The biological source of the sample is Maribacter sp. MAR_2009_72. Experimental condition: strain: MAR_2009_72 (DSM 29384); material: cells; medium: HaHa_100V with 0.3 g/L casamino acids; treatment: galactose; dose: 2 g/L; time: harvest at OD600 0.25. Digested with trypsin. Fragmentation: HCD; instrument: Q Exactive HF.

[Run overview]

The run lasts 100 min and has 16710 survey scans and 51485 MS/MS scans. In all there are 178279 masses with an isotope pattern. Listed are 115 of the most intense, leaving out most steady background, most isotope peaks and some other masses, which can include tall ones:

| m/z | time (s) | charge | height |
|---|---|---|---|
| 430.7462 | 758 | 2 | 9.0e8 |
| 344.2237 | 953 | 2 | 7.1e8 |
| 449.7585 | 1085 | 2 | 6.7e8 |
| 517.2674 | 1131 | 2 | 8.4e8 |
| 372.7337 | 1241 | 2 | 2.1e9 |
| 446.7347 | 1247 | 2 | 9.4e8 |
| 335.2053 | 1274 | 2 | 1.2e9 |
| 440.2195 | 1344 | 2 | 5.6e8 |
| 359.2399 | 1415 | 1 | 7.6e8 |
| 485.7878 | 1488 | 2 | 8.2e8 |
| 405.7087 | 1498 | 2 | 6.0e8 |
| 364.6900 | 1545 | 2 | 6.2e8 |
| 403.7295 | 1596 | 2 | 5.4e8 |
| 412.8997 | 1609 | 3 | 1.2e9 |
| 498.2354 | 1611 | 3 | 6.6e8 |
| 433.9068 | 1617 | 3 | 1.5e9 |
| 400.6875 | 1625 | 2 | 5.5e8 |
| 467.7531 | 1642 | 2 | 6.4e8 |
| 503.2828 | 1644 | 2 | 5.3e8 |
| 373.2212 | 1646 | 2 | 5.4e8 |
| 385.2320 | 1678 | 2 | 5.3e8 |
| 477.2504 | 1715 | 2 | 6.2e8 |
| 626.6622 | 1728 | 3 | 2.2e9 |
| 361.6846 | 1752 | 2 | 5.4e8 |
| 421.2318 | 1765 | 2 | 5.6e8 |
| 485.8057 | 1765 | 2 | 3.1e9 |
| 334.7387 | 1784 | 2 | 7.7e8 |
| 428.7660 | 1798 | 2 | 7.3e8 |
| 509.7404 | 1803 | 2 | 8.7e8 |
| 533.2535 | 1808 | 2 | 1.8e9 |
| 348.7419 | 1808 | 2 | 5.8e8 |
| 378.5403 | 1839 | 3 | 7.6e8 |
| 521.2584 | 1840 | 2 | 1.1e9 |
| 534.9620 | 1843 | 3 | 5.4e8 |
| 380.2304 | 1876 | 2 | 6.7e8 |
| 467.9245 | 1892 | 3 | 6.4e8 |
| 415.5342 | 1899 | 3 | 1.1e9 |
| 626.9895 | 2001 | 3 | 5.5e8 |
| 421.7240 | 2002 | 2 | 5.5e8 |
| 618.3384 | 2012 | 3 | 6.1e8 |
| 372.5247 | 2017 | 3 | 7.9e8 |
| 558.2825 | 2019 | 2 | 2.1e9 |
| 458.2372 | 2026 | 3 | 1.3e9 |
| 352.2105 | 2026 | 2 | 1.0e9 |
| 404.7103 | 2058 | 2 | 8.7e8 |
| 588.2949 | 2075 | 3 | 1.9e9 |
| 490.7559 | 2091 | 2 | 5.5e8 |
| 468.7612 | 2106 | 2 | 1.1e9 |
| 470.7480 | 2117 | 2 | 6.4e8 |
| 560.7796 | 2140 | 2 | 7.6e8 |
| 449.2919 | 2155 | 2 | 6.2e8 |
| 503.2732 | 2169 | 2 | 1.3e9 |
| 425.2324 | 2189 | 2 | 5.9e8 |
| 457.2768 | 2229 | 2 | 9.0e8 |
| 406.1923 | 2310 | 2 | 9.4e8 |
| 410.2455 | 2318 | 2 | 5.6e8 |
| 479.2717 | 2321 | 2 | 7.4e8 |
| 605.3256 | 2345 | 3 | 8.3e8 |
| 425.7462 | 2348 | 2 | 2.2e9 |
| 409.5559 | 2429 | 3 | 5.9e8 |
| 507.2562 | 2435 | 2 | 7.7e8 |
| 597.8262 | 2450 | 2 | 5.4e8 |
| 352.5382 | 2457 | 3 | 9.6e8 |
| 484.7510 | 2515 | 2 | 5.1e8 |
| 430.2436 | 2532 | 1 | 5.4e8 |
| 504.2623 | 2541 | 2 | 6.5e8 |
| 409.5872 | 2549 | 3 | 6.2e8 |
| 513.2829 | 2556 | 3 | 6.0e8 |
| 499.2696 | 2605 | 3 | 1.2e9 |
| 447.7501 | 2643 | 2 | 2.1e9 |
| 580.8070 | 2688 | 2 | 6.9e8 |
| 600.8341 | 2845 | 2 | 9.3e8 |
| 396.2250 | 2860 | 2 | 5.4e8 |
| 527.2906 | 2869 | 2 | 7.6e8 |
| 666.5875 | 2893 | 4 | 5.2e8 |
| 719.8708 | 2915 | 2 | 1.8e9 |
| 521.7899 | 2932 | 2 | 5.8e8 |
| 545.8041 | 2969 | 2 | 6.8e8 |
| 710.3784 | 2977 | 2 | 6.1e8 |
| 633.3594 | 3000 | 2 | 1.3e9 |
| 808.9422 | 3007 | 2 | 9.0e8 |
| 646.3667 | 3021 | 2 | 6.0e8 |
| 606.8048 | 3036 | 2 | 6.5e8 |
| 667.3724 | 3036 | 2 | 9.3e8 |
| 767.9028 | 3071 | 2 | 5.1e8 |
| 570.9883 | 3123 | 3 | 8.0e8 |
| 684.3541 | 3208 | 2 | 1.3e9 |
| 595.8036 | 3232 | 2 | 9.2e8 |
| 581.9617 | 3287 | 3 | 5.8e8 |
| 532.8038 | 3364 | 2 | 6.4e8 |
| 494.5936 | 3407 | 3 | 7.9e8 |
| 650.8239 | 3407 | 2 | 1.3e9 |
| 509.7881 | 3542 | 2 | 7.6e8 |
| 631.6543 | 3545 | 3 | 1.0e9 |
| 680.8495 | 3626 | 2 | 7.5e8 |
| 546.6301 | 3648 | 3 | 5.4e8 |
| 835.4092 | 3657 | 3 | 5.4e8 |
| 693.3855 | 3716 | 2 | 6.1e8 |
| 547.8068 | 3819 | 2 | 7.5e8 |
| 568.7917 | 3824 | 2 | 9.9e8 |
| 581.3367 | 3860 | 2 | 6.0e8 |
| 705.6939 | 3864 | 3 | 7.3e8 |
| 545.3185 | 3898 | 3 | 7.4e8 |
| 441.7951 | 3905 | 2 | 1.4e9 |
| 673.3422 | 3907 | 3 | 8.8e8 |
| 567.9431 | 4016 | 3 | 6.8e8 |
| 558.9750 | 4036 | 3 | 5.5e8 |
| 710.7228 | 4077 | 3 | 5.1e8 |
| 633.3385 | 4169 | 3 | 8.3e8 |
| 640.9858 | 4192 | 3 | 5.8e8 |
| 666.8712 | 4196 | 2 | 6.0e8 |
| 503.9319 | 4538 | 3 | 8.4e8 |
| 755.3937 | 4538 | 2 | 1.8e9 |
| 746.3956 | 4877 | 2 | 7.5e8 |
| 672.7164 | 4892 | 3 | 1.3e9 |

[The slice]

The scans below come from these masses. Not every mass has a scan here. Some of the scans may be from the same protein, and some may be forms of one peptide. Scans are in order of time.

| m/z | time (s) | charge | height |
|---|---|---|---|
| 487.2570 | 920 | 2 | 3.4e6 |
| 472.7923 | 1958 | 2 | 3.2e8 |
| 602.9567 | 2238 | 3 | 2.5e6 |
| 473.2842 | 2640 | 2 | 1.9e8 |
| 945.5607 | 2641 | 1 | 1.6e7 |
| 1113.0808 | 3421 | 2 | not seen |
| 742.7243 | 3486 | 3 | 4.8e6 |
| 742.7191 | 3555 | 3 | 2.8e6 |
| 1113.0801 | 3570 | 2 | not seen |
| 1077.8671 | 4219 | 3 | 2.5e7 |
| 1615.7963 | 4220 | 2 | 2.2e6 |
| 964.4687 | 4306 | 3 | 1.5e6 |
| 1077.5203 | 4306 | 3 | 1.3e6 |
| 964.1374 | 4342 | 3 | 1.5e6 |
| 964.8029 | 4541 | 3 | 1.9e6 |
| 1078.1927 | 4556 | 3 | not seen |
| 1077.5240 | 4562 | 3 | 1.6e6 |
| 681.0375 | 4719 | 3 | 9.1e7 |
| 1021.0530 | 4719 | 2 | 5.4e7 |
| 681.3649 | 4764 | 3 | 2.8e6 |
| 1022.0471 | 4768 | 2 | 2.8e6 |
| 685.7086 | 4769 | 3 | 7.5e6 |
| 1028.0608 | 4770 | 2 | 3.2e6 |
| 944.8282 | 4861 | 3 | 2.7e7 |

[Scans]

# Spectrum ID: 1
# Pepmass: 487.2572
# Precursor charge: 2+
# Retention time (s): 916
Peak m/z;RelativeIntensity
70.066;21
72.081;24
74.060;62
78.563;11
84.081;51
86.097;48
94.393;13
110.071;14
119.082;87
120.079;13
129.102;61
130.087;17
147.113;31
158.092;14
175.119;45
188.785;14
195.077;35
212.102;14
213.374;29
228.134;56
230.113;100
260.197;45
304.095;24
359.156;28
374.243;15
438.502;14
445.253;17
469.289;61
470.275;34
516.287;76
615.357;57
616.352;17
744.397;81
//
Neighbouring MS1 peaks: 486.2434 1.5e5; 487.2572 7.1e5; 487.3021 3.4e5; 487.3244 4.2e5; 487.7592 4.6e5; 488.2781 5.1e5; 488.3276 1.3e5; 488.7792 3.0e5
Identified fragments:
175.119	y_1 +R
445.253	y_4 +VNG
516.287	y_5 +A
615.357	y_6 +V
744.397	y_7 +E
230.113	b_2 +TQ
359.156	b_3 +E
158.092	y_1-NH3
212.102	b_2-H2O
74.060	a_1
72.081	immonium V
First choice: TQEVAVNGR (confident, 99%)
Source protein: Iron complex outermembrane recepter protein (SAMN05192540_0721, A0A1H4K2I2, Maribacter dokdonensis)

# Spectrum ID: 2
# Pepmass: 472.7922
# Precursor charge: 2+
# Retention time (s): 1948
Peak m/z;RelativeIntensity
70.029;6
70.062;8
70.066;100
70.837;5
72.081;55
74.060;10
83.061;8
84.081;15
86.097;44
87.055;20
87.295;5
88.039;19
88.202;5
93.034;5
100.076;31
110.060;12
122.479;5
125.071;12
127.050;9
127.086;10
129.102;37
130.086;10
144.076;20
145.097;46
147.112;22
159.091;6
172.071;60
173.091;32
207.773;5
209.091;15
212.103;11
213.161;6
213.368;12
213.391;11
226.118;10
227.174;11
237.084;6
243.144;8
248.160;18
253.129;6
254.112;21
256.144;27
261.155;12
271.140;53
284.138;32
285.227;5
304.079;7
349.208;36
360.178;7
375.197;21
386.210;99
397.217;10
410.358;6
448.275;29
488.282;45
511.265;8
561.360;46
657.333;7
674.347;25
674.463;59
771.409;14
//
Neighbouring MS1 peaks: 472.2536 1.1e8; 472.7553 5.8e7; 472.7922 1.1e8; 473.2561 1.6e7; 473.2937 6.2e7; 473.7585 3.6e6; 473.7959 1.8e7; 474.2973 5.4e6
Identified fragments:
147.112	y_1 +K
248.160	y_2 +T
349.208	y_3 +T
448.275	y_4 +V
561.360	y_5 +L
172.071	b_2 +NG
271.140	b_3 +V
129.102	y_1-H2O
130.086	y_1-NH3
253.129	b_3-H2O
254.112	b_3-NH3
87.055	a_1
144.076	a_2
243.144	a_3
72.081	immonium V
74.060	immonium T
84.081	immonium K-NH3
86.097	immonium L/I
First choice: NGVILVTTK (confident, 98%)
Source protein: a variant or close relative of Iron complex outermembrane recepter protein (SAMN05192540_0721, A0A1H4K2I2, Maribacter dokdonensis)

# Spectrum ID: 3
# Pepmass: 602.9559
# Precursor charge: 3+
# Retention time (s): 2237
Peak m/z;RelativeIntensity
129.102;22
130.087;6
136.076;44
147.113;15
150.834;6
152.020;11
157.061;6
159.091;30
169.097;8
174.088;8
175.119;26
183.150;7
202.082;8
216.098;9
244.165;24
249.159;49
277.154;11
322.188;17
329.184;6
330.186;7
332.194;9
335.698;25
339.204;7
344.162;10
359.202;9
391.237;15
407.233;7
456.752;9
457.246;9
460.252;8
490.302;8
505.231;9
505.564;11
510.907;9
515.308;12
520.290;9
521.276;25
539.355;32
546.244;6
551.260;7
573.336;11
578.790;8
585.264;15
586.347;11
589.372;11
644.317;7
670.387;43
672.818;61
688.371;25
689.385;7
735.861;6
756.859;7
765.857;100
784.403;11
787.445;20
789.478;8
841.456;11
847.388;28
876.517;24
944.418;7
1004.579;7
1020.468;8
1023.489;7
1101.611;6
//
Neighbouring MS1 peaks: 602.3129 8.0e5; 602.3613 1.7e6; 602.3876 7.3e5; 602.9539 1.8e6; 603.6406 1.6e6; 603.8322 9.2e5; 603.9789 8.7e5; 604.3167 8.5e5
Identified fragments:
175.119	y_1 +R
359.202	y_3 +PS
515.308	y_4 +R
784.403	y_7 +GPD
456.752	y_8^2 +K
521.276	y_9^2 +E
578.790	y_10^2 +D
644.317	y_11^2 +M
672.818	y_12^2 +G
765.857	y_13^2 +W
510.907	y_13^3
847.388	y_14^2 +Y
277.154	b_2 +IY
756.859	y_13-H2O^2
249.159	a_2
136.076	immonium Y
159.091	immonium W
First choice: IYWGMDEKGPDRPSR (confident, 99%)
Probable co-eluting peptide: NSQSTVVVFPK/2 at m/z 603.33, with y_1 147.113, b_2 202.082, y_2 244.165, y_4 490.302, y_5 589.372, y_8 876.517, y_9 1004.579

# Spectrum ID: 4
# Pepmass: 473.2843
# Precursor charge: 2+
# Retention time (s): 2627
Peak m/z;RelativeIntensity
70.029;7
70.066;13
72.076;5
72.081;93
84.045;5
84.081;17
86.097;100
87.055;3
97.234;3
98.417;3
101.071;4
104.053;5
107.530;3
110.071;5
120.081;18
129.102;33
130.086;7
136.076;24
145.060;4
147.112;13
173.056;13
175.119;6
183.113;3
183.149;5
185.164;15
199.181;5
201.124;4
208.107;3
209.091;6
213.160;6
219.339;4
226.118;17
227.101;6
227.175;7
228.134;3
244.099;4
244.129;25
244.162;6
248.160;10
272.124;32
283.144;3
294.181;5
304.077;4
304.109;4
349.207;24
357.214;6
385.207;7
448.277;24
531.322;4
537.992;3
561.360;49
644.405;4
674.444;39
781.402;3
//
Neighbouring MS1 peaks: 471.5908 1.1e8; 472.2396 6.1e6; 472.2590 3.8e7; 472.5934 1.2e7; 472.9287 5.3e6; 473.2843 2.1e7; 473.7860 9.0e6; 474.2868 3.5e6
Relative to scan 2, this peptide measures about 0.98 Da heavier. Recurring here: that scan's y_1, y_2, y_3, y_4 and y_5. Moved by the same mass: that scan's b_2 to 173.056, b_3 to 272.124.
Identified fragments:
147.112	y_1 +K
248.160	y_2 +T
349.207	y_3 +T
448.277	y_4 +V
561.360	y_5 +L
674.444	y_6 +I
173.056	b_2 +N[+0.9840]G
272.124	b_3 +V
385.207	b_4 +I
129.102	y_1-H2O
130.086	y_1-NH3
145.060	a_2
244.129	a_3
357.214	a_4
183.113	internal VT-H2O
185.164	internal VI-CO
199.181	internal IL-CO
201.124	internal VT
213.160	internal VI
227.175	internal IL
72.081	immonium V
84.081	immonium K-NH3
86.097	immonium L/I
First choice: N[+0.9840]GVILVTTK (confident, 98%)
Source protein: a variant or close relative of Iron complex outermembrane recepter protein (SAMN05192540_0721, A0A1H4K2I2, Maribacter dokdonensis)

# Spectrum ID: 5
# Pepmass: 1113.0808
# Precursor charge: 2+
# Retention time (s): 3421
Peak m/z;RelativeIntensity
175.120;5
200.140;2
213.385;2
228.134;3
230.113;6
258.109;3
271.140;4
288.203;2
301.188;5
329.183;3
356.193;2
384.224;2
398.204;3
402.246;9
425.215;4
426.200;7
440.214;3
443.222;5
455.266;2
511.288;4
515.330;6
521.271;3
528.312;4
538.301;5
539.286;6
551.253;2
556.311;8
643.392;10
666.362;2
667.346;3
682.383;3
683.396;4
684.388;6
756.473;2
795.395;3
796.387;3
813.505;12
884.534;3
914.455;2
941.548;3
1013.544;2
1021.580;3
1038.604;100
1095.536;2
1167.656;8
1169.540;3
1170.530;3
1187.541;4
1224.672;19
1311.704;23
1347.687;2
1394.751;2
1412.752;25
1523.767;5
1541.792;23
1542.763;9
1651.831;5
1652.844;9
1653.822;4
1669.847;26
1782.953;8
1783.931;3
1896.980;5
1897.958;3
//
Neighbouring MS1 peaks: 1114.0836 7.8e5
Identified fragments:
175.120	y_1 +R
288.203	y_2 +I
402.246	y_3 +N
515.330	y_4 +I
643.392	y_5 +Q
756.473	y_6 +I
813.505	y_7 +G
884.534	y_8 +A
941.548	y_9 +G
1038.604	y_10 +P
1167.656	y_11 +E
1224.672	y_12 +G
1311.704	y_13 +S
1412.752	y_14 +T
1541.792	y_15 +E
1669.847	y_16 +Q
1782.953	y_17 +I
1896.980	y_18 +N
230.113	b_3 +TAG
329.183	b_4 +V
443.222	b_5 +N
556.311	b_6 +I
914.455	b_9 +QET
1187.541	b_12 +SGE
1021.580	y_10-NH3
1394.751	y_14-H2O
1523.767	y_15-H2O
1651.831	y_16-H2O
1652.844	y_16-NH3
425.215	b_5-H2O
426.200	b_5-NH3
538.301	b_6-H2O
539.286	b_6-NH3
666.362	b_7-H2O
667.346	b_7-NH3
795.395	b_8-H2O
796.387	b_8-NH3
1169.540	b_12-H2O
1170.530	b_12-NH3
301.188	a_4
528.312	a_6
200.140	internal NI-CO
228.134	internal NI
258.109	internal QE
271.140	internal GVN
356.193	internal NIQ
384.224	internal GVNI
First choice: TAGVNIQETSGEPGAGIQINIR (confident, 99%)
Source protein: Iron complex outermembrane recepter protein (SAMN05192540_0721, A0A1H4K2I2, Maribacter dokdonensis)

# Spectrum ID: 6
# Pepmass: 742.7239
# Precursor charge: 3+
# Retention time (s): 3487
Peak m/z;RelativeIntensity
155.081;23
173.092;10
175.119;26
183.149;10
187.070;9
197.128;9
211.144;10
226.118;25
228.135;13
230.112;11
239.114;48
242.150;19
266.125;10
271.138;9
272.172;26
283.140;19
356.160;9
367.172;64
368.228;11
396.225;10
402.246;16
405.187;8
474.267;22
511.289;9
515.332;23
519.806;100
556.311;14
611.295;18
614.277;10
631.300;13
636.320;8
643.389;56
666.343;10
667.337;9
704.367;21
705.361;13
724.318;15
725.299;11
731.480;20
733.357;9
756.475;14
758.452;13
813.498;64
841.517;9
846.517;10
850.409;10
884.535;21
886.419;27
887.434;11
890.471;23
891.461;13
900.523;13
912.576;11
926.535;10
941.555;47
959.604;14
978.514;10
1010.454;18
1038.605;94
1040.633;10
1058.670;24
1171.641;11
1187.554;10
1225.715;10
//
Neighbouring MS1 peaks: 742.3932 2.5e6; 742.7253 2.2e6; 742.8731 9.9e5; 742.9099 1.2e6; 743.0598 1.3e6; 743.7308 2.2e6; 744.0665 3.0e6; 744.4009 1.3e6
Identified fragments:
175.119	y_1 +R
402.246	y_3 +NI
515.332	y_4 +I
643.389	y_5 +Q
756.475	y_6 +I
813.498	y_7 +G
884.535	y_8 +A
941.555	y_9 +G
1038.605	y_10 +P
519.806	y_10^2
173.092	b_2 +TA
230.112	b_3 +G
556.311	b_6 +VNI
1187.554	b_12
511.289	y_10-NH3^2
155.081	b_2-H2O
667.337	b_7-NH3
187.070	internal GE
226.118	internal PGA
228.135	internal NI
242.150	internal IQ
271.138	internal GVN
283.140	internal PGAG
396.225	internal PGAGI
First choice: TAGVNIQETSGEPGAGIQINIR at M+1 (confident, 99%)
Source protein: Iron complex outermembrane recepter protein (SAMN05192540_0721, A0A1H4K2I2, Maribacter dokdonensis)

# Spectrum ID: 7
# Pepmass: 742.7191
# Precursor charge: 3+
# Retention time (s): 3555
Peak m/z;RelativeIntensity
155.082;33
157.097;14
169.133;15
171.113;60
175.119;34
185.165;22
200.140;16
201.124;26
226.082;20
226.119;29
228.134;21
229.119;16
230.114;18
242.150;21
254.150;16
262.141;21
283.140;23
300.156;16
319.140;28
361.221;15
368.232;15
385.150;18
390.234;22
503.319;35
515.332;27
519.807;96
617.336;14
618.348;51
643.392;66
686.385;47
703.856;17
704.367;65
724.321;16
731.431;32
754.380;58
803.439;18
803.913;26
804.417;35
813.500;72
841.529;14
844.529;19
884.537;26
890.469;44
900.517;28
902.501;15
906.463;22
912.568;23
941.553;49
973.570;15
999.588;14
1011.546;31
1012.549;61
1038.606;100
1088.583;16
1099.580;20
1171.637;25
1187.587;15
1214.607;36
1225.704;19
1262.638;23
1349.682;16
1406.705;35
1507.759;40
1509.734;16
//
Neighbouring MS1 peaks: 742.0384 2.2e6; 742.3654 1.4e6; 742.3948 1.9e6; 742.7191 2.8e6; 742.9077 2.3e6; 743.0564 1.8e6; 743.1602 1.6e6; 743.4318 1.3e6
Compared with scan 5, this peptide measures about 0.99 Da heavier. Recurring here: scan 5's b_3, y_1, y_4, y_5, y_7, y_8, y_9 and y_10.
Identified fragments:
175.119	y_1 +R
515.332	y_4 +INI
643.392	y_5 +Q
813.500	y_7 +GI
884.537	y_8 +A
941.553	y_9 +G
1038.606	y_10 +P
519.807	y_10^2
230.114	b_3 +TAG
155.082	b_2-H2O
226.119	internal PGA
228.134	internal AGV
242.150	internal AGI
283.140	internal PGAG
First choice: TAGVN[+0.9840]IQETSGEPGAGIQINIR (tentative, 50%) or TAGVNIQETSGEPGAGIQINIR at M+1 (doubtful, 25%) or TAGVNIQ[+0.9840]ETSGEPGAGIQINIR (doubtful, 15%)
The 1 Da shift has two readings: isotope or deamidation.
Source protein: Iron complex outermembrane recepter protein (SAMN05192540_0721, A0A1H4K2I2, Maribacter dokdonensis)

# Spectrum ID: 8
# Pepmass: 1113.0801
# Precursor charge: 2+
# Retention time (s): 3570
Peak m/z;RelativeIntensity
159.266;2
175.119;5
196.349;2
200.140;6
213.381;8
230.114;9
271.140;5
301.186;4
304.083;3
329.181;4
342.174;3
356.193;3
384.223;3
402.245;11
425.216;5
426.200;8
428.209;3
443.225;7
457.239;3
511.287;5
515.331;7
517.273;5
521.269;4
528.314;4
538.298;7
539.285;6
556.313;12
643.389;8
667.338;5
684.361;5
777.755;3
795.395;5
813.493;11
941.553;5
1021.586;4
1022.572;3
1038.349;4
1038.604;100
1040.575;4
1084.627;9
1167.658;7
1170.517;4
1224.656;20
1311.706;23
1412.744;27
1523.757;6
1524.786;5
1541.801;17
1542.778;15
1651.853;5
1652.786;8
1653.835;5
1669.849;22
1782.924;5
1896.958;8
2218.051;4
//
Same precursor as scan 5, but 2 min later. Recurring here: that scan's y_11, y_12, y_13, y_14, y_15, y_16, y_17 and y_18.
Identified fragments:
175.119	y_1 +R
402.245	y_3 +NI
515.331	y_4 +I
643.389	y_5 +Q
813.493	y_7 +GI
941.553	y_9 +GA
1038.604	y_10 +P
1167.658	y_11 +E
1224.656	y_12 +G
1311.706	y_13 +S
1412.744	y_14 +T
1541.801	y_15 +E
1669.849	y_16 +Q
1782.924	y_17 +I
1896.958	y_18 +N
230.114	b_3 +TAG
329.181	b_4 +V
443.225	b_5 +N
556.313	b_6 +I
684.361	b_7 +Q
1021.586	y_10-NH3
1523.757	y_15-H2O
1524.786	y_15-NH3
1651.853	y_16-H2O
425.216	b_5-H2O
426.200	b_5-NH3
538.298	b_6-H2O
539.285	b_6-NH3
667.338	b_7-NH3
795.395	b_8-H2O
1170.517	b_12-NH3
301.186	a_4
528.314	a_6
271.140	internal GVN
342.174	internal AGVN
356.193	internal NIQ
384.223	internal GVNI
First choice: TAGVNIQETSGEPGAGIQINIR (confident, 99%)
Source protein: Iron complex outermembrane recepter protein (SAMN05192540_0721, A0A1H4K2I2, Maribacter dokdonensis)

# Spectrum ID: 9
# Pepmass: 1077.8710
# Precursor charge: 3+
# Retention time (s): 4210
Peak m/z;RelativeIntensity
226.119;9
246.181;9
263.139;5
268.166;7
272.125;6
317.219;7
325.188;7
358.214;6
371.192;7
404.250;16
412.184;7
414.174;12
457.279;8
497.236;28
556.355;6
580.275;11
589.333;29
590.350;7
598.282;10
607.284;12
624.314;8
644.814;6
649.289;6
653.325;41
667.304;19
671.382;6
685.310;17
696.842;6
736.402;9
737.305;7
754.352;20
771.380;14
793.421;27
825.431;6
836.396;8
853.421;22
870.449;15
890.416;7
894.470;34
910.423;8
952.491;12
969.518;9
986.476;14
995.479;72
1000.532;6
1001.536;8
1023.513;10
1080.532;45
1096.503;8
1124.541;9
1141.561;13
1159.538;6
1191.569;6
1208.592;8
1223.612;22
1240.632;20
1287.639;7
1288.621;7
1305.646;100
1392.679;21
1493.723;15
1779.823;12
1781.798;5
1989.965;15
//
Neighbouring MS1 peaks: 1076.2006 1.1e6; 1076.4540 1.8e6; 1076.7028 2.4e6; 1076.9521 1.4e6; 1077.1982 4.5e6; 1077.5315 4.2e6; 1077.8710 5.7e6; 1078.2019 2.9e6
Identified fragments:
246.181	y_2 +VK
317.219	y_3 +A
404.250	y_4 +S
589.333	y_6 +GQ
736.402	y_7 +F
793.421	y_8 +G
894.470	y_9 +T
1023.513	y_10 +E
1080.532	y_11 +G
1208.592	y_12 +Q
1305.646	y_13 +P
653.325	y_13^2
1392.679	y_14 +S
696.842	y_14^2
1493.723	y_15 +T
1779.823	y_19
890.416	y_19^2
1989.965	y_21 +PL
995.479	y_21^2
414.174	b_4
624.314	b_6 +PL
771.380	b_7 +F
870.449	b_8 +V
969.518	b_9 +V
1141.561	b_11 +DG
1240.632	b_12 +V
1191.569	y_12-NH3
1287.639	y_13-H2O
1288.621	y_13-NH3
644.814	y_13-NH3^2
986.476	y_21-H2O^2
607.284	b_6-NH3
754.352	b_7-NH3
853.421	b_8-NH3
952.491	b_9-NH3
1124.541	b_11-NH3
1223.612	b_12-NH3
226.119	internal PQ
268.166	internal PLG
272.125	internal VDG
325.188	internal NPL
358.214	internal PLF
371.192	internal VVDG
412.184	internal PQGE
457.279	internal PLFV
497.236	internal PLGGGD
First choice: ANNNPLFVVDGVPLGGGDTSPQGETGFGQSAVK at M+2 (confident, 99%)
Source protein: Iron complex outermembrane recepter protein (SAMN05192540_0721, A0A1H4K2I2, Maribacter dokdonensis)

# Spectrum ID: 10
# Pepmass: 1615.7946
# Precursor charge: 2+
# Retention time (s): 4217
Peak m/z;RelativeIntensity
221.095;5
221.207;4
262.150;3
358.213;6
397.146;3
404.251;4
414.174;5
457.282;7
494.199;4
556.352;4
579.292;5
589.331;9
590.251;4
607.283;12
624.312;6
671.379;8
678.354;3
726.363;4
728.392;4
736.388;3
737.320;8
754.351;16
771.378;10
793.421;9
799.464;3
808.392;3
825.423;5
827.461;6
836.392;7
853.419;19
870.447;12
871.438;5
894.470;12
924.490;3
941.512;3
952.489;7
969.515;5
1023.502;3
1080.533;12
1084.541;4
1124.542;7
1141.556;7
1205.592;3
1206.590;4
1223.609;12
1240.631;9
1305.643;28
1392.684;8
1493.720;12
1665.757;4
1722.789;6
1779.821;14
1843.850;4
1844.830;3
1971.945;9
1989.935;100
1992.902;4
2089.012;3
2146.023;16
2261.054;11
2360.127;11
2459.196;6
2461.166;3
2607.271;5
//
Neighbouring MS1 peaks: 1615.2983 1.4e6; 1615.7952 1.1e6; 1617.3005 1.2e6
Identified fragments:
404.251	y_4
589.331	y_6 +GQ
736.388	y_7 +F
793.421	y_8 +G
894.470	y_9 +T
1023.502	y_10 +E
1080.533	y_11 +G
1305.643	y_13 +PQ
1392.684	y_14 +S
1493.720	y_15 +T
1665.757	y_17 +GD
1722.789	y_18 +G
1779.821	y_19 +G
1989.935	y_21 +PL
2089.012	y_22 +V
2146.023	y_23 +G
2261.054	y_24 +D
2360.127	y_25 +V
2459.196	y_26 +V
414.174	b_4
624.312	b_6 +PL
771.378	b_7 +F
870.447	b_8 +V
969.515	b_9 +V
1084.541	b_10 +D
1141.556	b_11 +G
1240.631	b_12 +V
1971.945	y_21-H2O
397.146	b_4-NH3
494.199	b_5-NH3
607.283	b_6-NH3
754.351	b_7-NH3
853.419	b_8-NH3
952.489	b_9-NH3
1124.542	b_11-NH3
1223.609	b_12-NH3
358.213	internal PLF
457.282	internal PLFV
556.352	internal PLFVV
671.379	internal PLFVVD
First choice: ANNNPLFVVDGVPLGGGDTSPQGETGFGQSAVK at M+1 (confident, 98%)
Source protein: Iron complex outermembrane recepter protein (SAMN05192540_0721, A0A1H4K2I2, Maribacter dokdonensis)

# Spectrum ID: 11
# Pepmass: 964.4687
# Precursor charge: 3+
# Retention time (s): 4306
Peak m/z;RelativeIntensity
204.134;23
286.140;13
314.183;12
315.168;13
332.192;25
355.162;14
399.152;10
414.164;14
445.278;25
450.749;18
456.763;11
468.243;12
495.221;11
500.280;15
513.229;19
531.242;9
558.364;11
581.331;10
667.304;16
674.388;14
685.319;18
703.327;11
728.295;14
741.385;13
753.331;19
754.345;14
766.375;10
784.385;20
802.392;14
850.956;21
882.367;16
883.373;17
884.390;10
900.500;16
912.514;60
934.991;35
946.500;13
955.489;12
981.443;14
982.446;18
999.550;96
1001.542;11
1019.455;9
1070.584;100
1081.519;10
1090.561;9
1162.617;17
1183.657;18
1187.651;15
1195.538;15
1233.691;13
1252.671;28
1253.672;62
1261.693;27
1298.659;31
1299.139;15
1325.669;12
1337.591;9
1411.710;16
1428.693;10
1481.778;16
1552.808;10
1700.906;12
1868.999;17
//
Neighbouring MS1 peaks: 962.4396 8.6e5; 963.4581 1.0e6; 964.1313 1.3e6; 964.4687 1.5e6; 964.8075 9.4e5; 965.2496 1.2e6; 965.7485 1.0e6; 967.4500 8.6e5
Identified fragments:
204.134	y_2 +GK
332.192	y_3 +Q
445.278	y_4 +I
558.364	y_5 +L
912.514	y_8 +PEQ
456.763	y_8^2
999.550	y_9 +S
500.280	y_9^2
1070.584	y_10 +A
1183.657	y_11 +I
531.242	b_6
703.327	b_8 +TA
802.392	b_9 +V
314.183	y_3-H2O
315.168	y_3-NH3
414.164	b_5-H2O
513.229	b_6-H2O
685.319	b_8-H2O
784.385	b_9-H2O
355.162	internal PEQ
468.243	internal PEQL
581.331	internal PEQLI
First choice: DATGSVTAVTAEDFN[+0.9840]GGNIASPEQLIQGK (leaning, 75%) or DATGSVTAVTAEDFNGGN[+0.9840]IASPEQLIQGK (doubtful, 10%)
Source protein: Iron complex outermembrane recepter protein (SAMN05192540_0721, A0A1H4K2I2, Maribacter dokdonensis)

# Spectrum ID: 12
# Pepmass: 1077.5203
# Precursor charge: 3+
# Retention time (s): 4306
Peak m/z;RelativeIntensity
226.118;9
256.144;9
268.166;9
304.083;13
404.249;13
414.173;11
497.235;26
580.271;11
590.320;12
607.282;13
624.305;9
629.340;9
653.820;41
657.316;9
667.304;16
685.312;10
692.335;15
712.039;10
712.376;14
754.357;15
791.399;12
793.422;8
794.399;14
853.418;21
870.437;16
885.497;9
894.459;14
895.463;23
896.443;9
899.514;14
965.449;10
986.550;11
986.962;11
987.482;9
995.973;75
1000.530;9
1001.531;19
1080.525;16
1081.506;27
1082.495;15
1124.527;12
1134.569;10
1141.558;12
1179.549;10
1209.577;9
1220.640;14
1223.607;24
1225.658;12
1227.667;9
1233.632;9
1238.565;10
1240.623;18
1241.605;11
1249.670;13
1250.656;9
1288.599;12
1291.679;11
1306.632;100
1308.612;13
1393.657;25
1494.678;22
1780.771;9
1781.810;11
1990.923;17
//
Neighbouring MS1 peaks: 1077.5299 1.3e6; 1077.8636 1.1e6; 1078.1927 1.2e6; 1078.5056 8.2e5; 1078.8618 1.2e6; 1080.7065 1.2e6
Identified fragments:
404.249	y_4
590.320	y_6 +GQ[+0.9840]
794.399	y_8 +GF
895.463	y_9 +T
1081.506	y_11 +GE
1209.577	y_12 +Q
1306.632	y_13 +P
653.820	y_13^2
1393.657	y_14 +S
1494.678	y_15 +T
1780.771	y_19
1990.923	y_21 +PL
995.973	y_21^2
414.173	b_4
624.305	b_6 +PL
870.437	b_8 +FV
1141.558	b_11 +VDG
1240.623	b_12 +V
1288.599	y_13-H2O
986.962	y_21-H2O^2
607.282	b_6-NH3
754.357	b_7-NH3
853.418	b_8-NH3
1124.527	b_11-NH3
1223.607	b_12-NH3
226.118	internal PQ
268.166	internal PLG
497.235	internal PLGGGD
First choice: ANNNPLFVVDGVPLGGGDTSPQGETGFGQ[+0.9840]SAVK (fairly confident, 85%)
Source protein: Iron complex outermembrane recepter protein (SAMN05192540_0721, A0A1H4K2I2, Maribacter dokdonensis)

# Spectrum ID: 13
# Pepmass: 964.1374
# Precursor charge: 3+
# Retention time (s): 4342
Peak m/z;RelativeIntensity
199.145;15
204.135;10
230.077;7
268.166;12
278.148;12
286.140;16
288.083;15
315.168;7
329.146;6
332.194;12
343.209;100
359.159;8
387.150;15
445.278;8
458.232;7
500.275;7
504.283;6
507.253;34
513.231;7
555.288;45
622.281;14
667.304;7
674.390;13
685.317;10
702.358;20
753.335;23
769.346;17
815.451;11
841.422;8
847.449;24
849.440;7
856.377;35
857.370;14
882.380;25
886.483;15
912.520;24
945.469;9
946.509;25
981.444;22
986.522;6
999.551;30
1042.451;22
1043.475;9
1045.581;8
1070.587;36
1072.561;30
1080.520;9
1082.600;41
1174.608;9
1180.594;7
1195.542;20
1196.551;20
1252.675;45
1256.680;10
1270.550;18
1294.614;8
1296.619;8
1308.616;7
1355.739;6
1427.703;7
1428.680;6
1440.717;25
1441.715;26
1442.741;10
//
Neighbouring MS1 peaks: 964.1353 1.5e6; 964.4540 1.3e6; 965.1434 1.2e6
Identified fragments:
204.135	y_2 +GK
332.194	y_3 +Q
445.278	y_4 +I
912.520	y_8
999.551	y_9 +S
500.275	y_9^2
1070.587	y_10 +A
1180.594	y_23^2
315.168	y_3-NH3
513.231	b_6-H2O
685.317	b_8-H2O
First choice: DATGSVTAVTAEDFNGGNIASPEQLIQGK (fairly confident, 90%)
Source protein: Iron complex outermembrane recepter protein (SAMN05192540_0721, A0A1H4K2I2, Maribacter dokdonensis)
Probable co-eluting peptide: EGVITVEEAKGTDTYVDVVEGMQFDR/3 at m/z 963.13, with b_3 286.140, y_6 753.335, y_7 882.380, y_8 981.444, y_9 1080.520, y_10 1195.542, y_11 1294.614

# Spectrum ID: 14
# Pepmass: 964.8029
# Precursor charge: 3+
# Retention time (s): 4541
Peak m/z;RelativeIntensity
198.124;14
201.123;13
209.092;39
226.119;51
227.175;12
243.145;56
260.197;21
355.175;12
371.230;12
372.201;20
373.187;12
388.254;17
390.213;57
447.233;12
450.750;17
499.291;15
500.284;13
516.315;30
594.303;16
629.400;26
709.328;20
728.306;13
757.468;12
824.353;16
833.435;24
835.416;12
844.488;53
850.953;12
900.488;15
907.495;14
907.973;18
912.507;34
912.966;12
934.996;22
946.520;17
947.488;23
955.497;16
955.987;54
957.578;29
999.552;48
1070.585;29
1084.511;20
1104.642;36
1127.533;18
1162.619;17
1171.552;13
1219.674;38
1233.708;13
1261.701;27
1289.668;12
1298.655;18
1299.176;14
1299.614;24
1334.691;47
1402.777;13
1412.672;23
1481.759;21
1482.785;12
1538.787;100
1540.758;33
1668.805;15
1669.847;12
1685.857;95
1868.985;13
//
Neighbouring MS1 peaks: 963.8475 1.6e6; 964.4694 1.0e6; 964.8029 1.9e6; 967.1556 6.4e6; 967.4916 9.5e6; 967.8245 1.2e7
Identified fragments:
912.507	y_8
999.552	y_9 +S
500.284	y_9^2
1070.585	y_10 +A
First choice: DATGSVTAVTAEDFN[+0.9840]GGNIASPEQLIQGK at M+1 (tentative, 50%) or DATGSVTAVTAEDFNGGN[+0.9840]IASPEQLIQGK at M+1 (doubtful, 10%)
Source protein: Iron complex outermembrane recepter protein (SAMN05192540_0721, A0A1H4K2I2, Maribacter dokdonensis), if the peptide is right

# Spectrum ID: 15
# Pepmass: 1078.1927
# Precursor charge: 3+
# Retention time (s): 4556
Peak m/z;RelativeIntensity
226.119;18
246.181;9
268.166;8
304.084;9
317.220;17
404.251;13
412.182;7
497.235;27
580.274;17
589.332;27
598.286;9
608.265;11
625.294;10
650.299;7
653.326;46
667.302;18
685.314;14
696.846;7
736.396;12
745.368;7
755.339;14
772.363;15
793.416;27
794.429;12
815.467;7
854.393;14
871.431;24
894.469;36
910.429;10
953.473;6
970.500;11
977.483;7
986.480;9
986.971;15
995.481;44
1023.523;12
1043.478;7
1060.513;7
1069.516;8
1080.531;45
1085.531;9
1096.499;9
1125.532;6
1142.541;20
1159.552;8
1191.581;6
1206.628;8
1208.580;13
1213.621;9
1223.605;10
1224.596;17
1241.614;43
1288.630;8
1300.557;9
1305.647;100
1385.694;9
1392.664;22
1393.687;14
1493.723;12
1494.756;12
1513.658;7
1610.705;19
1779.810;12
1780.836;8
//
Identified fragments:
246.181	y_2 +VK
317.220	y_3 +A
404.251	y_4 +S
589.332	y_6 +GQ
736.396	y_7 +F
793.416	y_8 +G
894.469	y_9 +T
1023.523	y_10 +E
1080.531	y_11 +G
1208.580	y_12 +Q
1305.647	y_13 +P
653.326	y_13^2
1392.664	y_14 +S
696.846	y_14^2
1493.723	y_15 +T
1779.810	y_19
995.481	y_21^2 +PL
625.294	b_6
772.363	b_7 +F
871.431	b_8 +V
970.500	b_9 +V
1085.531	b_10 +D
1142.541	b_11 +G
1241.614	b_12 +V
1191.581	y_12-NH3
1288.630	y_13-NH3
986.480	y_21-H2O^2
986.971	y_21-NH3^2
608.265	b_6-NH3
755.339	b_7-NH3
854.393	b_8-NH3
953.473	b_9-NH3
1125.532	b_11-NH3
1223.605	b_12-H2O
1224.596	b_12-NH3
1213.621	a_12
226.119	internal PQ
268.166	internal PLG
412.182	internal PQGE
497.235	internal PLGGGD
First choice: AN[+0.9840]NNPLFVVDGVPLGGGDTSPQGETGFGQSAVK at M+2 (doubtful, 30%) or ANN[+0.9840]NPLFVVDGVPLGGGDTSPQGETGFGQSAVK at M+2 (doubtful, 30%) or ANNN[+0.9840]PLFVVDGVPLGGGDTSPQGETGFGQSAVK at M+2 (doubtful, 30%)
Source protein: Iron complex outermembrane recepter protein (SAMN05192540_0721, A0A1H4K2I2, Maribacter dokdonensis)

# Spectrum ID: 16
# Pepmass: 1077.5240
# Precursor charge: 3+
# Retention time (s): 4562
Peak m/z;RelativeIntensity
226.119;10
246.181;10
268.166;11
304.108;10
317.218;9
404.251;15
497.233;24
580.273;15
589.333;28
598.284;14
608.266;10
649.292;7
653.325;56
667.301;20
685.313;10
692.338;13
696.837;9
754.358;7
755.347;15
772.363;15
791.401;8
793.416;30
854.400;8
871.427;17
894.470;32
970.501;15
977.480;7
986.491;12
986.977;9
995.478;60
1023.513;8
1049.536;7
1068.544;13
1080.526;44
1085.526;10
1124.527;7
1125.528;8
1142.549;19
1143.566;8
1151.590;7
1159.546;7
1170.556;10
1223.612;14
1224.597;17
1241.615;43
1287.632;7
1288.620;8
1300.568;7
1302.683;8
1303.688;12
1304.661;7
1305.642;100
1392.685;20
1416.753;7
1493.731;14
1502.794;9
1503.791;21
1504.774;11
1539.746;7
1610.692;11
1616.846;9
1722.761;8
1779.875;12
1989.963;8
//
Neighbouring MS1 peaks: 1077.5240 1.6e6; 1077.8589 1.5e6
Identified fragments:
246.181	y_2 +VK
317.218	y_3 +A
404.251	y_4 +S
589.333	y_6 +GQ
793.416	y_8 +GF
894.470	y_9 +T
1023.513	y_10 +E
1080.526	y_11 +G
1305.642	y_13 +PQ
653.325	y_13^2
1392.685	y_14 +S
696.837	y_14^2
1493.731	y_15 +T
1989.963	y_21
995.478	y_21^2
772.363	b_7
871.427	b_8 +V
970.501	b_9 +V
1085.526	b_10 +D
1142.549	b_11 +G
1241.615	b_12 +V
1287.632	y_13-H2O
1288.620	y_13-NH3
986.977	y_21-NH3^2
608.266	b_6-NH3
754.358	b_7-H2O
755.347	b_7-NH3
854.400	b_8-NH3
1124.527	b_11-H2O
1125.528	b_11-NH3
1223.612	b_12-H2O
1224.597	b_12-NH3
226.119	internal PQ
268.166	internal PLG
497.233	internal PLGGGD
First choice: ANNN[+0.9840]PLFVVDGVPLGGGDTSPQGETGFGQSAVK (doubtful, 30%) or ANN[+0.9840]NPLFVVDGVPLGGGDTSPQGETGFGQSAVK (doubtful, 30%) or AN[+0.9840]NNPLFVVDGVPLGGGDTSPQGETGFGQSAVK (doubtful, 30%)
The fragments leave the site open.
Source protein: Iron complex outermembrane recepter protein (SAMN05192540_0721, A0A1H4K2I2, Maribacter dokdonensis)

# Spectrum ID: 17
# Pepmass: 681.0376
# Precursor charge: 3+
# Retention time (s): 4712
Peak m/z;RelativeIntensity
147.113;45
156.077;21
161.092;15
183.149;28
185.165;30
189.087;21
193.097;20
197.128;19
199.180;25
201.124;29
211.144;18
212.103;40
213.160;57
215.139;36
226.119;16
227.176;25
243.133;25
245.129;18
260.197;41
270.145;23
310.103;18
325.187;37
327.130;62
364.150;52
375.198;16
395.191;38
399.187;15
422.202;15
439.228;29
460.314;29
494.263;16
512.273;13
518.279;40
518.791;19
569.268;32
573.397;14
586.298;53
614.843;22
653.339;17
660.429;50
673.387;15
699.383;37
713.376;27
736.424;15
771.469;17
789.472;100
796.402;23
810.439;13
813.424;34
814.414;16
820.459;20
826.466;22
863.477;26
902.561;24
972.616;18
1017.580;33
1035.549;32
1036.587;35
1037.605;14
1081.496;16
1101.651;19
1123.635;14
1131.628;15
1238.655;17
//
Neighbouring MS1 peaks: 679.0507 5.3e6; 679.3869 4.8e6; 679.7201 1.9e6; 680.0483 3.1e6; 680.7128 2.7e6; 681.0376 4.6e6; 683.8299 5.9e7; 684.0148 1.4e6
Identified fragments:
147.113	y_1 +K
260.197	y_2 +L
460.314	y_4 +SI
573.397	y_5 +I
660.429	y_6 +S
789.472	y_7 +E
902.561	y_8 +I
1017.580	y_9 +D
1131.628	y_10 +N
614.843	y_11^2 +P
212.103	b_2 +NP
325.187	b_3 +L
439.228	b_4 +N
586.298	b_5 +F
699.383	b_6 +I
813.424	b_7 +N
771.469	y_7-H2O
422.202	b_4-NH3
569.268	b_5-NH3
796.402	b_7-NH3
327.130	internal PND
First choice: NPLNFINPNDIESISILK (confident, 99%)
Source protein: Iron complex outermembrane recepter protein (SAMN05192540_0721, A0A1H4K2I2, Maribacter dokdonensis)

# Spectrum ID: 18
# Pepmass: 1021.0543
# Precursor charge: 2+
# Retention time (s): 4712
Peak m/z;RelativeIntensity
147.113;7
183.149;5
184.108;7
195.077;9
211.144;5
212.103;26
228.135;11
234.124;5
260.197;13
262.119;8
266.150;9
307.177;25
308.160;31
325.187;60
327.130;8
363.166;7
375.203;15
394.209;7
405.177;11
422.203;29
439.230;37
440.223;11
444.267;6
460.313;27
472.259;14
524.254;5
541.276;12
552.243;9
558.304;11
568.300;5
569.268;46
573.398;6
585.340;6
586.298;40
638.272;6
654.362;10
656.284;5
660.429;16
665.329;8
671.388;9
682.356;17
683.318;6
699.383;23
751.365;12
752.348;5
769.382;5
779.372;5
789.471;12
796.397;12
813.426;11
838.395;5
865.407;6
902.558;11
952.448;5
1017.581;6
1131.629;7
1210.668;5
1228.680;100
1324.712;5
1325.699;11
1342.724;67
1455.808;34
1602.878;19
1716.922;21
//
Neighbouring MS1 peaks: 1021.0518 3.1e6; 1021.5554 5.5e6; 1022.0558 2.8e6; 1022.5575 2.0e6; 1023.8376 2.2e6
The same neutral mass as scan 17, at another charge and at about the same time. Recurring here: that scan's y_2, y_4, y_5, y_6, y_7, y_8, y_9 and y_10.
Identified fragments:
147.113	y_1 +K
260.197	y_2 +L
460.313	y_4 +SI
573.398	y_5 +I
660.429	y_6 +S
789.471	y_7 +E
902.558	y_8 +I
1017.581	y_9 +D
1131.629	y_10 +N
1228.680	y_11 +P
1342.724	y_12 +N
1455.808	y_13 +I
1602.878	y_14 +F
1716.922	y_15 +N
212.103	b_2 +NP
325.187	b_3 +L
439.230	b_4 +N
586.298	b_5 +F
699.383	b_6 +I
813.426	b_7 +N
1210.668	y_11-H2O
1324.712	y_12-H2O
1325.699	y_12-NH3
195.077	b_2-NH3
307.177	b_3-H2O
308.160	b_3-NH3
422.203	b_4-NH3
569.268	b_5-NH3
682.356	b_6-NH3
796.397	b_7-NH3
184.108	a_2
558.304	a_5
671.388	a_6
183.149	internal PL-CO
211.144	internal PL
228.135	internal LN
234.124	internal NF-CO
262.119	internal NF
327.130	internal PND
375.203	internal LNF
472.259	internal PLNF
585.340	internal PLNFI
656.284	internal PNDIES
First choice: NPLNFINPNDIESISILK (confident, 99%)
Source protein: Iron complex outermembrane recepter protein (SAMN05192540_0721, A0A1H4K2I2, Maribacter dokdonensis)

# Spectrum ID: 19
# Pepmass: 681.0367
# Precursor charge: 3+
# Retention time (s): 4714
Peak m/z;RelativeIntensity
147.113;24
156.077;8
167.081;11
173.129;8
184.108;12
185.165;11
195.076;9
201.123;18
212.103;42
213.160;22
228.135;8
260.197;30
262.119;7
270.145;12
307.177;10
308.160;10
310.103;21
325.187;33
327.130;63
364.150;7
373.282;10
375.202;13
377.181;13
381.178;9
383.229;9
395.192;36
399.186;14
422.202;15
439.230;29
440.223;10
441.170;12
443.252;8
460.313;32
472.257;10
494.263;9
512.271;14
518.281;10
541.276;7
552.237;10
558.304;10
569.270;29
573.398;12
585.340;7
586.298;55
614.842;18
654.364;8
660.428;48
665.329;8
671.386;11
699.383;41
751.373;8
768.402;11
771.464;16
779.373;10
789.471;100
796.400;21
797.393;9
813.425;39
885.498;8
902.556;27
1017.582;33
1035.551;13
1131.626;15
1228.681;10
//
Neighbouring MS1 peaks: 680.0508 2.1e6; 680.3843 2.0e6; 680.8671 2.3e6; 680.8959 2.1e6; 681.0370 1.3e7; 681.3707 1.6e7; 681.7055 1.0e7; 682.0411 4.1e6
The same precursor as scan 17 and at about the same time. Shared peaks include that scan's y_4, y_5, y_6, y_7, y_8, y_9, y_10 and y_11^2.
Identified fragments:
147.113	y_1 +K
260.197	y_2 +L
373.282	y_3 +I
460.313	y_4 +S
573.398	y_5 +I
660.428	y_6 +S
789.471	y_7 +E
902.556	y_8 +I
1017.582	y_9 +D
1131.626	y_10 +N
1228.681	y_11 +P
614.842	y_11^2
212.103	b_2 +NP
325.187	b_3 +L
439.230	b_4 +N
586.298	b_5 +F
699.383	b_6 +I
813.425	b_7 +N
771.464	y_7-H2O
195.076	b_2-NH3
307.177	b_3-H2O
308.160	b_3-NH3
422.202	b_4-NH3
569.270	b_5-NH3
796.400	b_7-NH3
184.108	a_2
558.304	a_5
671.386	a_6
173.129	internal SI-CO
201.123	internal SI
228.135	internal LN
262.119	internal NF
327.130	internal PND
375.202	internal LNF
441.170	internal NPND
443.252	internal IESI
472.257	internal PLNF
585.340	internal PLNFI
First choice: NPLNFINPNDIESISILK (confident, 99%)
Source protein: Iron complex outermembrane recepter protein (SAMN05192540_0721, A0A1H4K2I2, Maribacter dokdonensis)

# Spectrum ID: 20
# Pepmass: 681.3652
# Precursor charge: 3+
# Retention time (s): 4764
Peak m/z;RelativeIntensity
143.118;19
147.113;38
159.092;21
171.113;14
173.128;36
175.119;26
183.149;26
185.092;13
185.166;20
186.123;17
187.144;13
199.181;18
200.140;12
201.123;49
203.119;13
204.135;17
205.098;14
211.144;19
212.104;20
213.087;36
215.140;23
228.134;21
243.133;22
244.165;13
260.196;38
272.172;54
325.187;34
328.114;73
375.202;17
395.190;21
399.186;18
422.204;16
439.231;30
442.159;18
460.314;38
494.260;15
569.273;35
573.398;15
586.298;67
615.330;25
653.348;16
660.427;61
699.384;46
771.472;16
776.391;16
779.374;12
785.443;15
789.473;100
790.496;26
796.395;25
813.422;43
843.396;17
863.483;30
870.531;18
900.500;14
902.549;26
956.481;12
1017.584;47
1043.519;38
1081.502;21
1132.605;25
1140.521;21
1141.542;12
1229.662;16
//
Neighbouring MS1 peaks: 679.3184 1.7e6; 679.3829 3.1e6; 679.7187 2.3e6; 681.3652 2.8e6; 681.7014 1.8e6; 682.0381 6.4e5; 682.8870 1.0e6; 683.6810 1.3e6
Against scan 18, the neutral mass is about 0.98 Da heavier. Shared peaks include that scan's y_1, y_2, y_4, y_5, y_6, y_7, y_8 and y_9. Shifted by that mass: that scan's y_10 to 1132.605, y_11 to 1229.662.
Identified fragments:
147.113	y_1 +K
260.196	y_2 +L
187.144	y_3^2 +I
460.314	y_4 +S
573.398	y_5 +I
660.427	y_6 +S
789.473	y_7 +E
902.549	y_8 +I
1017.584	y_9 +D
1132.605	y_10 +N[+0.9840]
1229.662	y_11 +P
615.330	y_11^2
212.104	b_2 +NP
325.187	b_3 +L
439.231	b_4 +N
586.298	b_5 +F
699.384	b_6 +I
813.422	b_7 +N
1140.521	b_10 +PN[+0.9840]D
771.472	y_7-H2O
422.204	b_4-NH3
569.273	b_5-NH3
796.395	b_7-NH3
173.128	internal SI-CO
183.149	internal PL-CO
185.092	internal PN[+0.9840]-CO
200.140	internal LN-CO
201.123	internal SI
211.144	internal PL
213.087	internal PN[+0.9840]
215.140	internal IE-CO
228.134	internal LN
243.133	internal IE
328.114	internal PN[+0.9840]D
375.202	internal LNF
442.159	internal NPN[+0.9840]D
First choice: NPLNFINPN[+0.9840]DIESISILK (confident, 99%)
Source protein: Iron complex outermembrane recepter protein (SAMN05192540_0721, A0A1H4K2I2, Maribacter dokdonensis)

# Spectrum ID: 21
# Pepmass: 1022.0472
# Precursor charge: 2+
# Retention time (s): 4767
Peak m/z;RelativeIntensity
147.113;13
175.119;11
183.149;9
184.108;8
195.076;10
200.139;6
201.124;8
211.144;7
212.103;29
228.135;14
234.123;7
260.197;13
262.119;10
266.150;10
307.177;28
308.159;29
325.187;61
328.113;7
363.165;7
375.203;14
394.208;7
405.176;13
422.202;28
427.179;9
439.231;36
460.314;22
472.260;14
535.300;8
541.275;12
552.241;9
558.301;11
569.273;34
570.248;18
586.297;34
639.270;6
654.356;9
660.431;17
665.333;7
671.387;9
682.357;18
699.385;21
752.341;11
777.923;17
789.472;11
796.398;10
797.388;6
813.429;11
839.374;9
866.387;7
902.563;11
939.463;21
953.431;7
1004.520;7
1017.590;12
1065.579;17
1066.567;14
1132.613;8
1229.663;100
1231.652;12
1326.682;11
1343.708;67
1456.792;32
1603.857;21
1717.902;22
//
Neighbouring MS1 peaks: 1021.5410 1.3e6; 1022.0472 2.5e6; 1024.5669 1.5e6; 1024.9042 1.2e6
Identified fragments:
147.113	y_1 +K
260.197	y_2 +L
460.314	y_4 +SI
660.431	y_6 +SI
789.472	y_7 +E
902.563	y_8 +I
1017.590	y_9 +D
1132.613	y_10 +N[+0.9840]
1229.663	y_11 +P
1343.708	y_12 +N
1456.792	y_13 +I
1603.857	y_14 +F
1717.902	y_15 +N
212.103	b_2 +NP
325.187	b_3 +L
439.231	b_4 +N
586.297	b_5 +F
699.385	b_6 +I
813.429	b_7 +N
558.301	y_10-NH3^2
1326.682	y_12-NH3
195.076	b_2-NH3
307.177	b_3-H2O
308.159	b_3-NH3
422.202	b_4-NH3
569.273	b_5-NH3
682.357	b_6-NH3
796.398	b_7-NH3
184.108	a_2
671.387	a_6
183.149	internal PL-CO
200.139	internal LN-CO
201.124	internal SI
211.144	internal PL
228.135	internal LN
234.123	internal NF-CO
262.119	internal NF
328.113	internal PN[+0.9840]D
375.203	internal LNF
472.260	internal PLNF
First choice: NPLNFINPN[+0.9840]DIESISILK at M+1 (fairly confident, 90%)
Source protein: Iron complex outermembrane recepter protein (SAMN05192540_0721, A0A1H4K2I2, Maribacter dokdonensis)

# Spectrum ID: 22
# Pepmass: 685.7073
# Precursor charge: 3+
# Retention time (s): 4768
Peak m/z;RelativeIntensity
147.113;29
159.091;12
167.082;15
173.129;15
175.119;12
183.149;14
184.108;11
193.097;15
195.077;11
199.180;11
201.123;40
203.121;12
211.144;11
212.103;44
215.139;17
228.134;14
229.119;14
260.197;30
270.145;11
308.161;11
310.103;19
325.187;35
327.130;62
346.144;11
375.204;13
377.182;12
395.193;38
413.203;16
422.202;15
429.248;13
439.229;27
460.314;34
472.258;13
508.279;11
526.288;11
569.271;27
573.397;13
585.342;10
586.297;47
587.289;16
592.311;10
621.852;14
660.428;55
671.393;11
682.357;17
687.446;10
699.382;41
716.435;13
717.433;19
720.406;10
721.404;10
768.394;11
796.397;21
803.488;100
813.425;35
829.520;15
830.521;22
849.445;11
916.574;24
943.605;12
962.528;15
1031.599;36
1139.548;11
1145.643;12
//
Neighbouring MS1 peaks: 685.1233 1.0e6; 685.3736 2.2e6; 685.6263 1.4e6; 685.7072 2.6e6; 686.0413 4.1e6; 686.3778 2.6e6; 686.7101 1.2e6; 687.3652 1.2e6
Against scan 18, the neutral mass is about 14.01 Da heavier. Shared peaks include scan 18's b_5, b_6, b_7, y_1, y_2, y_4, y_5 and y_6. Moved by the same mass: scan 18's y_7 to 803.488, y_8 to 916.574, y_9 to 1031.599, y_10 to 1145.643.
Identified fragments:
147.113	y_1 +K
260.197	y_2 +L
460.314	y_4 +SI
573.397	y_5 +I
660.428	y_6 +S
803.488	y_7 +E[+14.0157]
916.574	y_8 +I
1031.599	y_9 +D
1145.643	y_10 +N
621.852	y_11^2 +P
212.103	b_2 +NP
325.187	b_3 +L
439.229	b_4 +N
586.297	b_5 +F
699.382	b_6 +I
813.425	b_7 +N
1139.548	b_10 +PND
962.528	y_17-NH3^2
195.077	b_2-NH3
308.161	b_3-NH3
422.202	b_4-NH3
569.271	b_5-NH3
682.357	b_6-NH3
796.397	b_7-NH3
184.108	a_2
671.393	a_6
173.129	internal SI-CO
183.149	internal PL-CO
201.123	internal SI
211.144	internal PL
228.134	internal LN
229.119	internal DI
327.130	internal PND
375.204	internal LNF
472.258	internal PLNF
585.342	internal PLNFI
First choice: NPLNFINPNDIE[+14.0157]SISILK (fairly confident, 90%)
Source protein: Iron complex outermembrane recepter protein (SAMN05192540_0721, A0A1H4K2I2, Maribacter dokdonensis)

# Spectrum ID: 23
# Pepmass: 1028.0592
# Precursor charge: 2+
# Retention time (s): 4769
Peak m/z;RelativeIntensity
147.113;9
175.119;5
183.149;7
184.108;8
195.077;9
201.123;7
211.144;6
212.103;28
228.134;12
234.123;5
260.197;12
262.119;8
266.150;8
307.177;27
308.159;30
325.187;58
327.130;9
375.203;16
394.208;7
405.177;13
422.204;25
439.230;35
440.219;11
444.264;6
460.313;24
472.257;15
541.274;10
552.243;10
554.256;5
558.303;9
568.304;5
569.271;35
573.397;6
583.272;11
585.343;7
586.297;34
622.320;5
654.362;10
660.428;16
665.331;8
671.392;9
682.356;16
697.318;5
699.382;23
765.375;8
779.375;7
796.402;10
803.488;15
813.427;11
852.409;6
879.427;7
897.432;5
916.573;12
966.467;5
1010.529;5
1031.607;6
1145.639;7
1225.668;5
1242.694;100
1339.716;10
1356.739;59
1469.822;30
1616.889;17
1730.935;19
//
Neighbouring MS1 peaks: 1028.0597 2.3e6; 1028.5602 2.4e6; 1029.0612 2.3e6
Same neutral mass as scan 22, in a different charge state and at about the same time. Recurring here: that scan's y_2, y_4, y_5, y_6, y_7, y_8, y_9 and y_10.
Identified fragments:
147.113	y_1 +K
260.197	y_2 +L
460.313	y_4 +SI
573.397	y_5 +I
660.428	y_6 +S
803.488	y_7 +E[+14.0157]
916.573	y_8 +I
1031.607	y_9 +D
1145.639	y_10 +N
1242.694	y_11 +P
1356.739	y_12 +N
1469.822	y_13 +I
1616.889	y_14 +F
1730.935	y_15 +N
212.103	b_2 +NP
325.187	b_3 +L
439.230	b_4 +N
586.297	b_5 +F
699.382	b_6 +I
813.427	b_7 +N
1225.668	y_11-NH3
1339.716	y_12-NH3
195.077	b_2-NH3
307.177	b_3-H2O
308.159	b_3-NH3
422.204	b_4-NH3
569.271	b_5-NH3
682.356	b_6-NH3
796.402	b_7-NH3
184.108	a_2
558.303	a_5
671.392	a_6
183.149	internal PL-CO
201.123	internal SI
211.144	internal PL
228.134	internal LN
234.123	internal NF-CO
262.119	internal NF
327.130	internal PND
375.203	internal LNF
472.257	internal PLNF
583.272	internal PNDIE[+14.0157]
585.343	internal PLNFI
First choice: NPLNFINPNDIE[+14.0157]SISILK (fairly confident, 90%)
Source protein: Iron complex outermembrane recepter protein (SAMN05192540_0721, A0A1H4K2I2, Maribacter dokdonensis)

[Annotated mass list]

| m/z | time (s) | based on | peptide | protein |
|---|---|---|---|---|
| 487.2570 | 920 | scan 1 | TQEVAVNGR | Iron complex outermembrane recepter protein (A0A1H4K2I2) |
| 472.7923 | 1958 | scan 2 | NGVILVTTK | a variant or close relative of Iron complex outermembrane recepter protein (A0A1H4K2I2) |
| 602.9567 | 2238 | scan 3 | IYWGMDEKGPDRPSR | - |
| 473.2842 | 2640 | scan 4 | N[+0.9840]GVILVTTK | a variant or close relative of Iron complex outermembrane recepter protein (A0A1H4K2I2) |
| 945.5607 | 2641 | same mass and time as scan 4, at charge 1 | N[+0.9840]GVILVTTK | a variant or close relative of Iron complex outermembrane recepter protein (A0A1H4K2I2) |
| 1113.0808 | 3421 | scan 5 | TAGVNIQETSGEPGAGIQINIR | Iron complex outermembrane recepter protein (A0A1H4K2I2) |
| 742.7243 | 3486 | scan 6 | TAGVNIQETSGEPGAGIQINIR at M+1 | Iron complex outermembrane recepter protein (A0A1H4K2I2) |
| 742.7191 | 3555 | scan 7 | TAGVN[+0.9840]IQETSGEPGAGIQINIR (uncertain) | Iron complex outermembrane recepter protein (A0A1H4K2I2) |
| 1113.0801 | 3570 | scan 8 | TAGVNIQETSGEPGAGIQINIR | Iron complex outermembrane recepter protein (A0A1H4K2I2) |
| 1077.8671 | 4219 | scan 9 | ANNNPLFVVDGVPLGGGDTSPQGETGFGQSAVK at M+2 | Iron complex outermembrane recepter protein (A0A1H4K2I2) |
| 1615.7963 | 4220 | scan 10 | ANNNPLFVVDGVPLGGGDTSPQGETGFGQSAVK at M+1 | Iron complex outermembrane recepter protein (A0A1H4K2I2) |
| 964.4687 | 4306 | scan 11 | DATGSVTAVTAEDFN[+0.9840]GGNIASPEQLIQGK (uncertain) | Iron complex outermembrane recepter protein (A0A1H4K2I2) |
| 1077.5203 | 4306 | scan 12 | ANNNPLFVVDGVPLGGGDTSPQGETGFGQ[+0.9840]SAVK | Iron complex outermembrane recepter protein (A0A1H4K2I2) |
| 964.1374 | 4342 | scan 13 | DATGSVTAVTAEDFNGGNIASPEQLIQGK | Iron complex outermembrane recepter protein (A0A1H4K2I2) |
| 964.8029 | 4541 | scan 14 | DATGSVTAVTAEDFN[+0.9840]GGNIASPEQLIQGK at M+1 (only a guess) | Iron complex outermembrane recepter protein (A0A1H4K2I2), if the peptide is right |
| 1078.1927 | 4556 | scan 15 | AN[+0.9840]NNPLFVVDGVPLGGGDTSPQGETGFGQSAVK at M+2 (uncertain) | Iron complex outermembrane recepter protein (A0A1H4K2I2) |
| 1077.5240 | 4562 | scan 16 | ANNN[+0.9840]PLFVVDGVPLGGGDTSPQGETGFGQSAVK (site uncertain) | Iron complex outermembrane recepter protein (A0A1H4K2I2) |
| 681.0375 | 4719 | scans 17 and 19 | NPLNFINPNDIESISILK | Iron complex outermembrane recepter protein (A0A1H4K2I2) |
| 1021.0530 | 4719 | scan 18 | NPLNFINPNDIESISILK | Iron complex outermembrane recepter protein (A0A1H4K2I2) |
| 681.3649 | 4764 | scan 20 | NPLNFINPN[+0.9840]DIESISILK | Iron complex outermembrane recepter protein (A0A1H4K2I2) |
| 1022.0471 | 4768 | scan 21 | NPLNFINPN[+0.9840]DIESISILK at M+1 | Iron complex outermembrane recepter protein (A0A1H4K2I2) |
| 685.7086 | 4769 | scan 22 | NPLNFINPNDIE[+14.0157]SISILK | Iron complex outermembrane recepter protein (A0A1H4K2I2) |
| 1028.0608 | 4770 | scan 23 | NPLNFINPNDIE[+14.0157]SISILK | Iron complex outermembrane recepter protein (A0A1H4K2I2) |
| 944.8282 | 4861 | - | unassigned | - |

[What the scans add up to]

- Scans 1, 2, 4, 5, 6, 7, 8, 9, 10, 11, 12, 13, 15, 16, 17, 18, 19, 20, 21, 22 and 23: 6 peptides of Iron complex outermembrane recepter protein (SAMN05192540_0721, A0A1H4K2I2, Maribacter dokdonensis) or of its close relatives. Scan 14 may belong here too.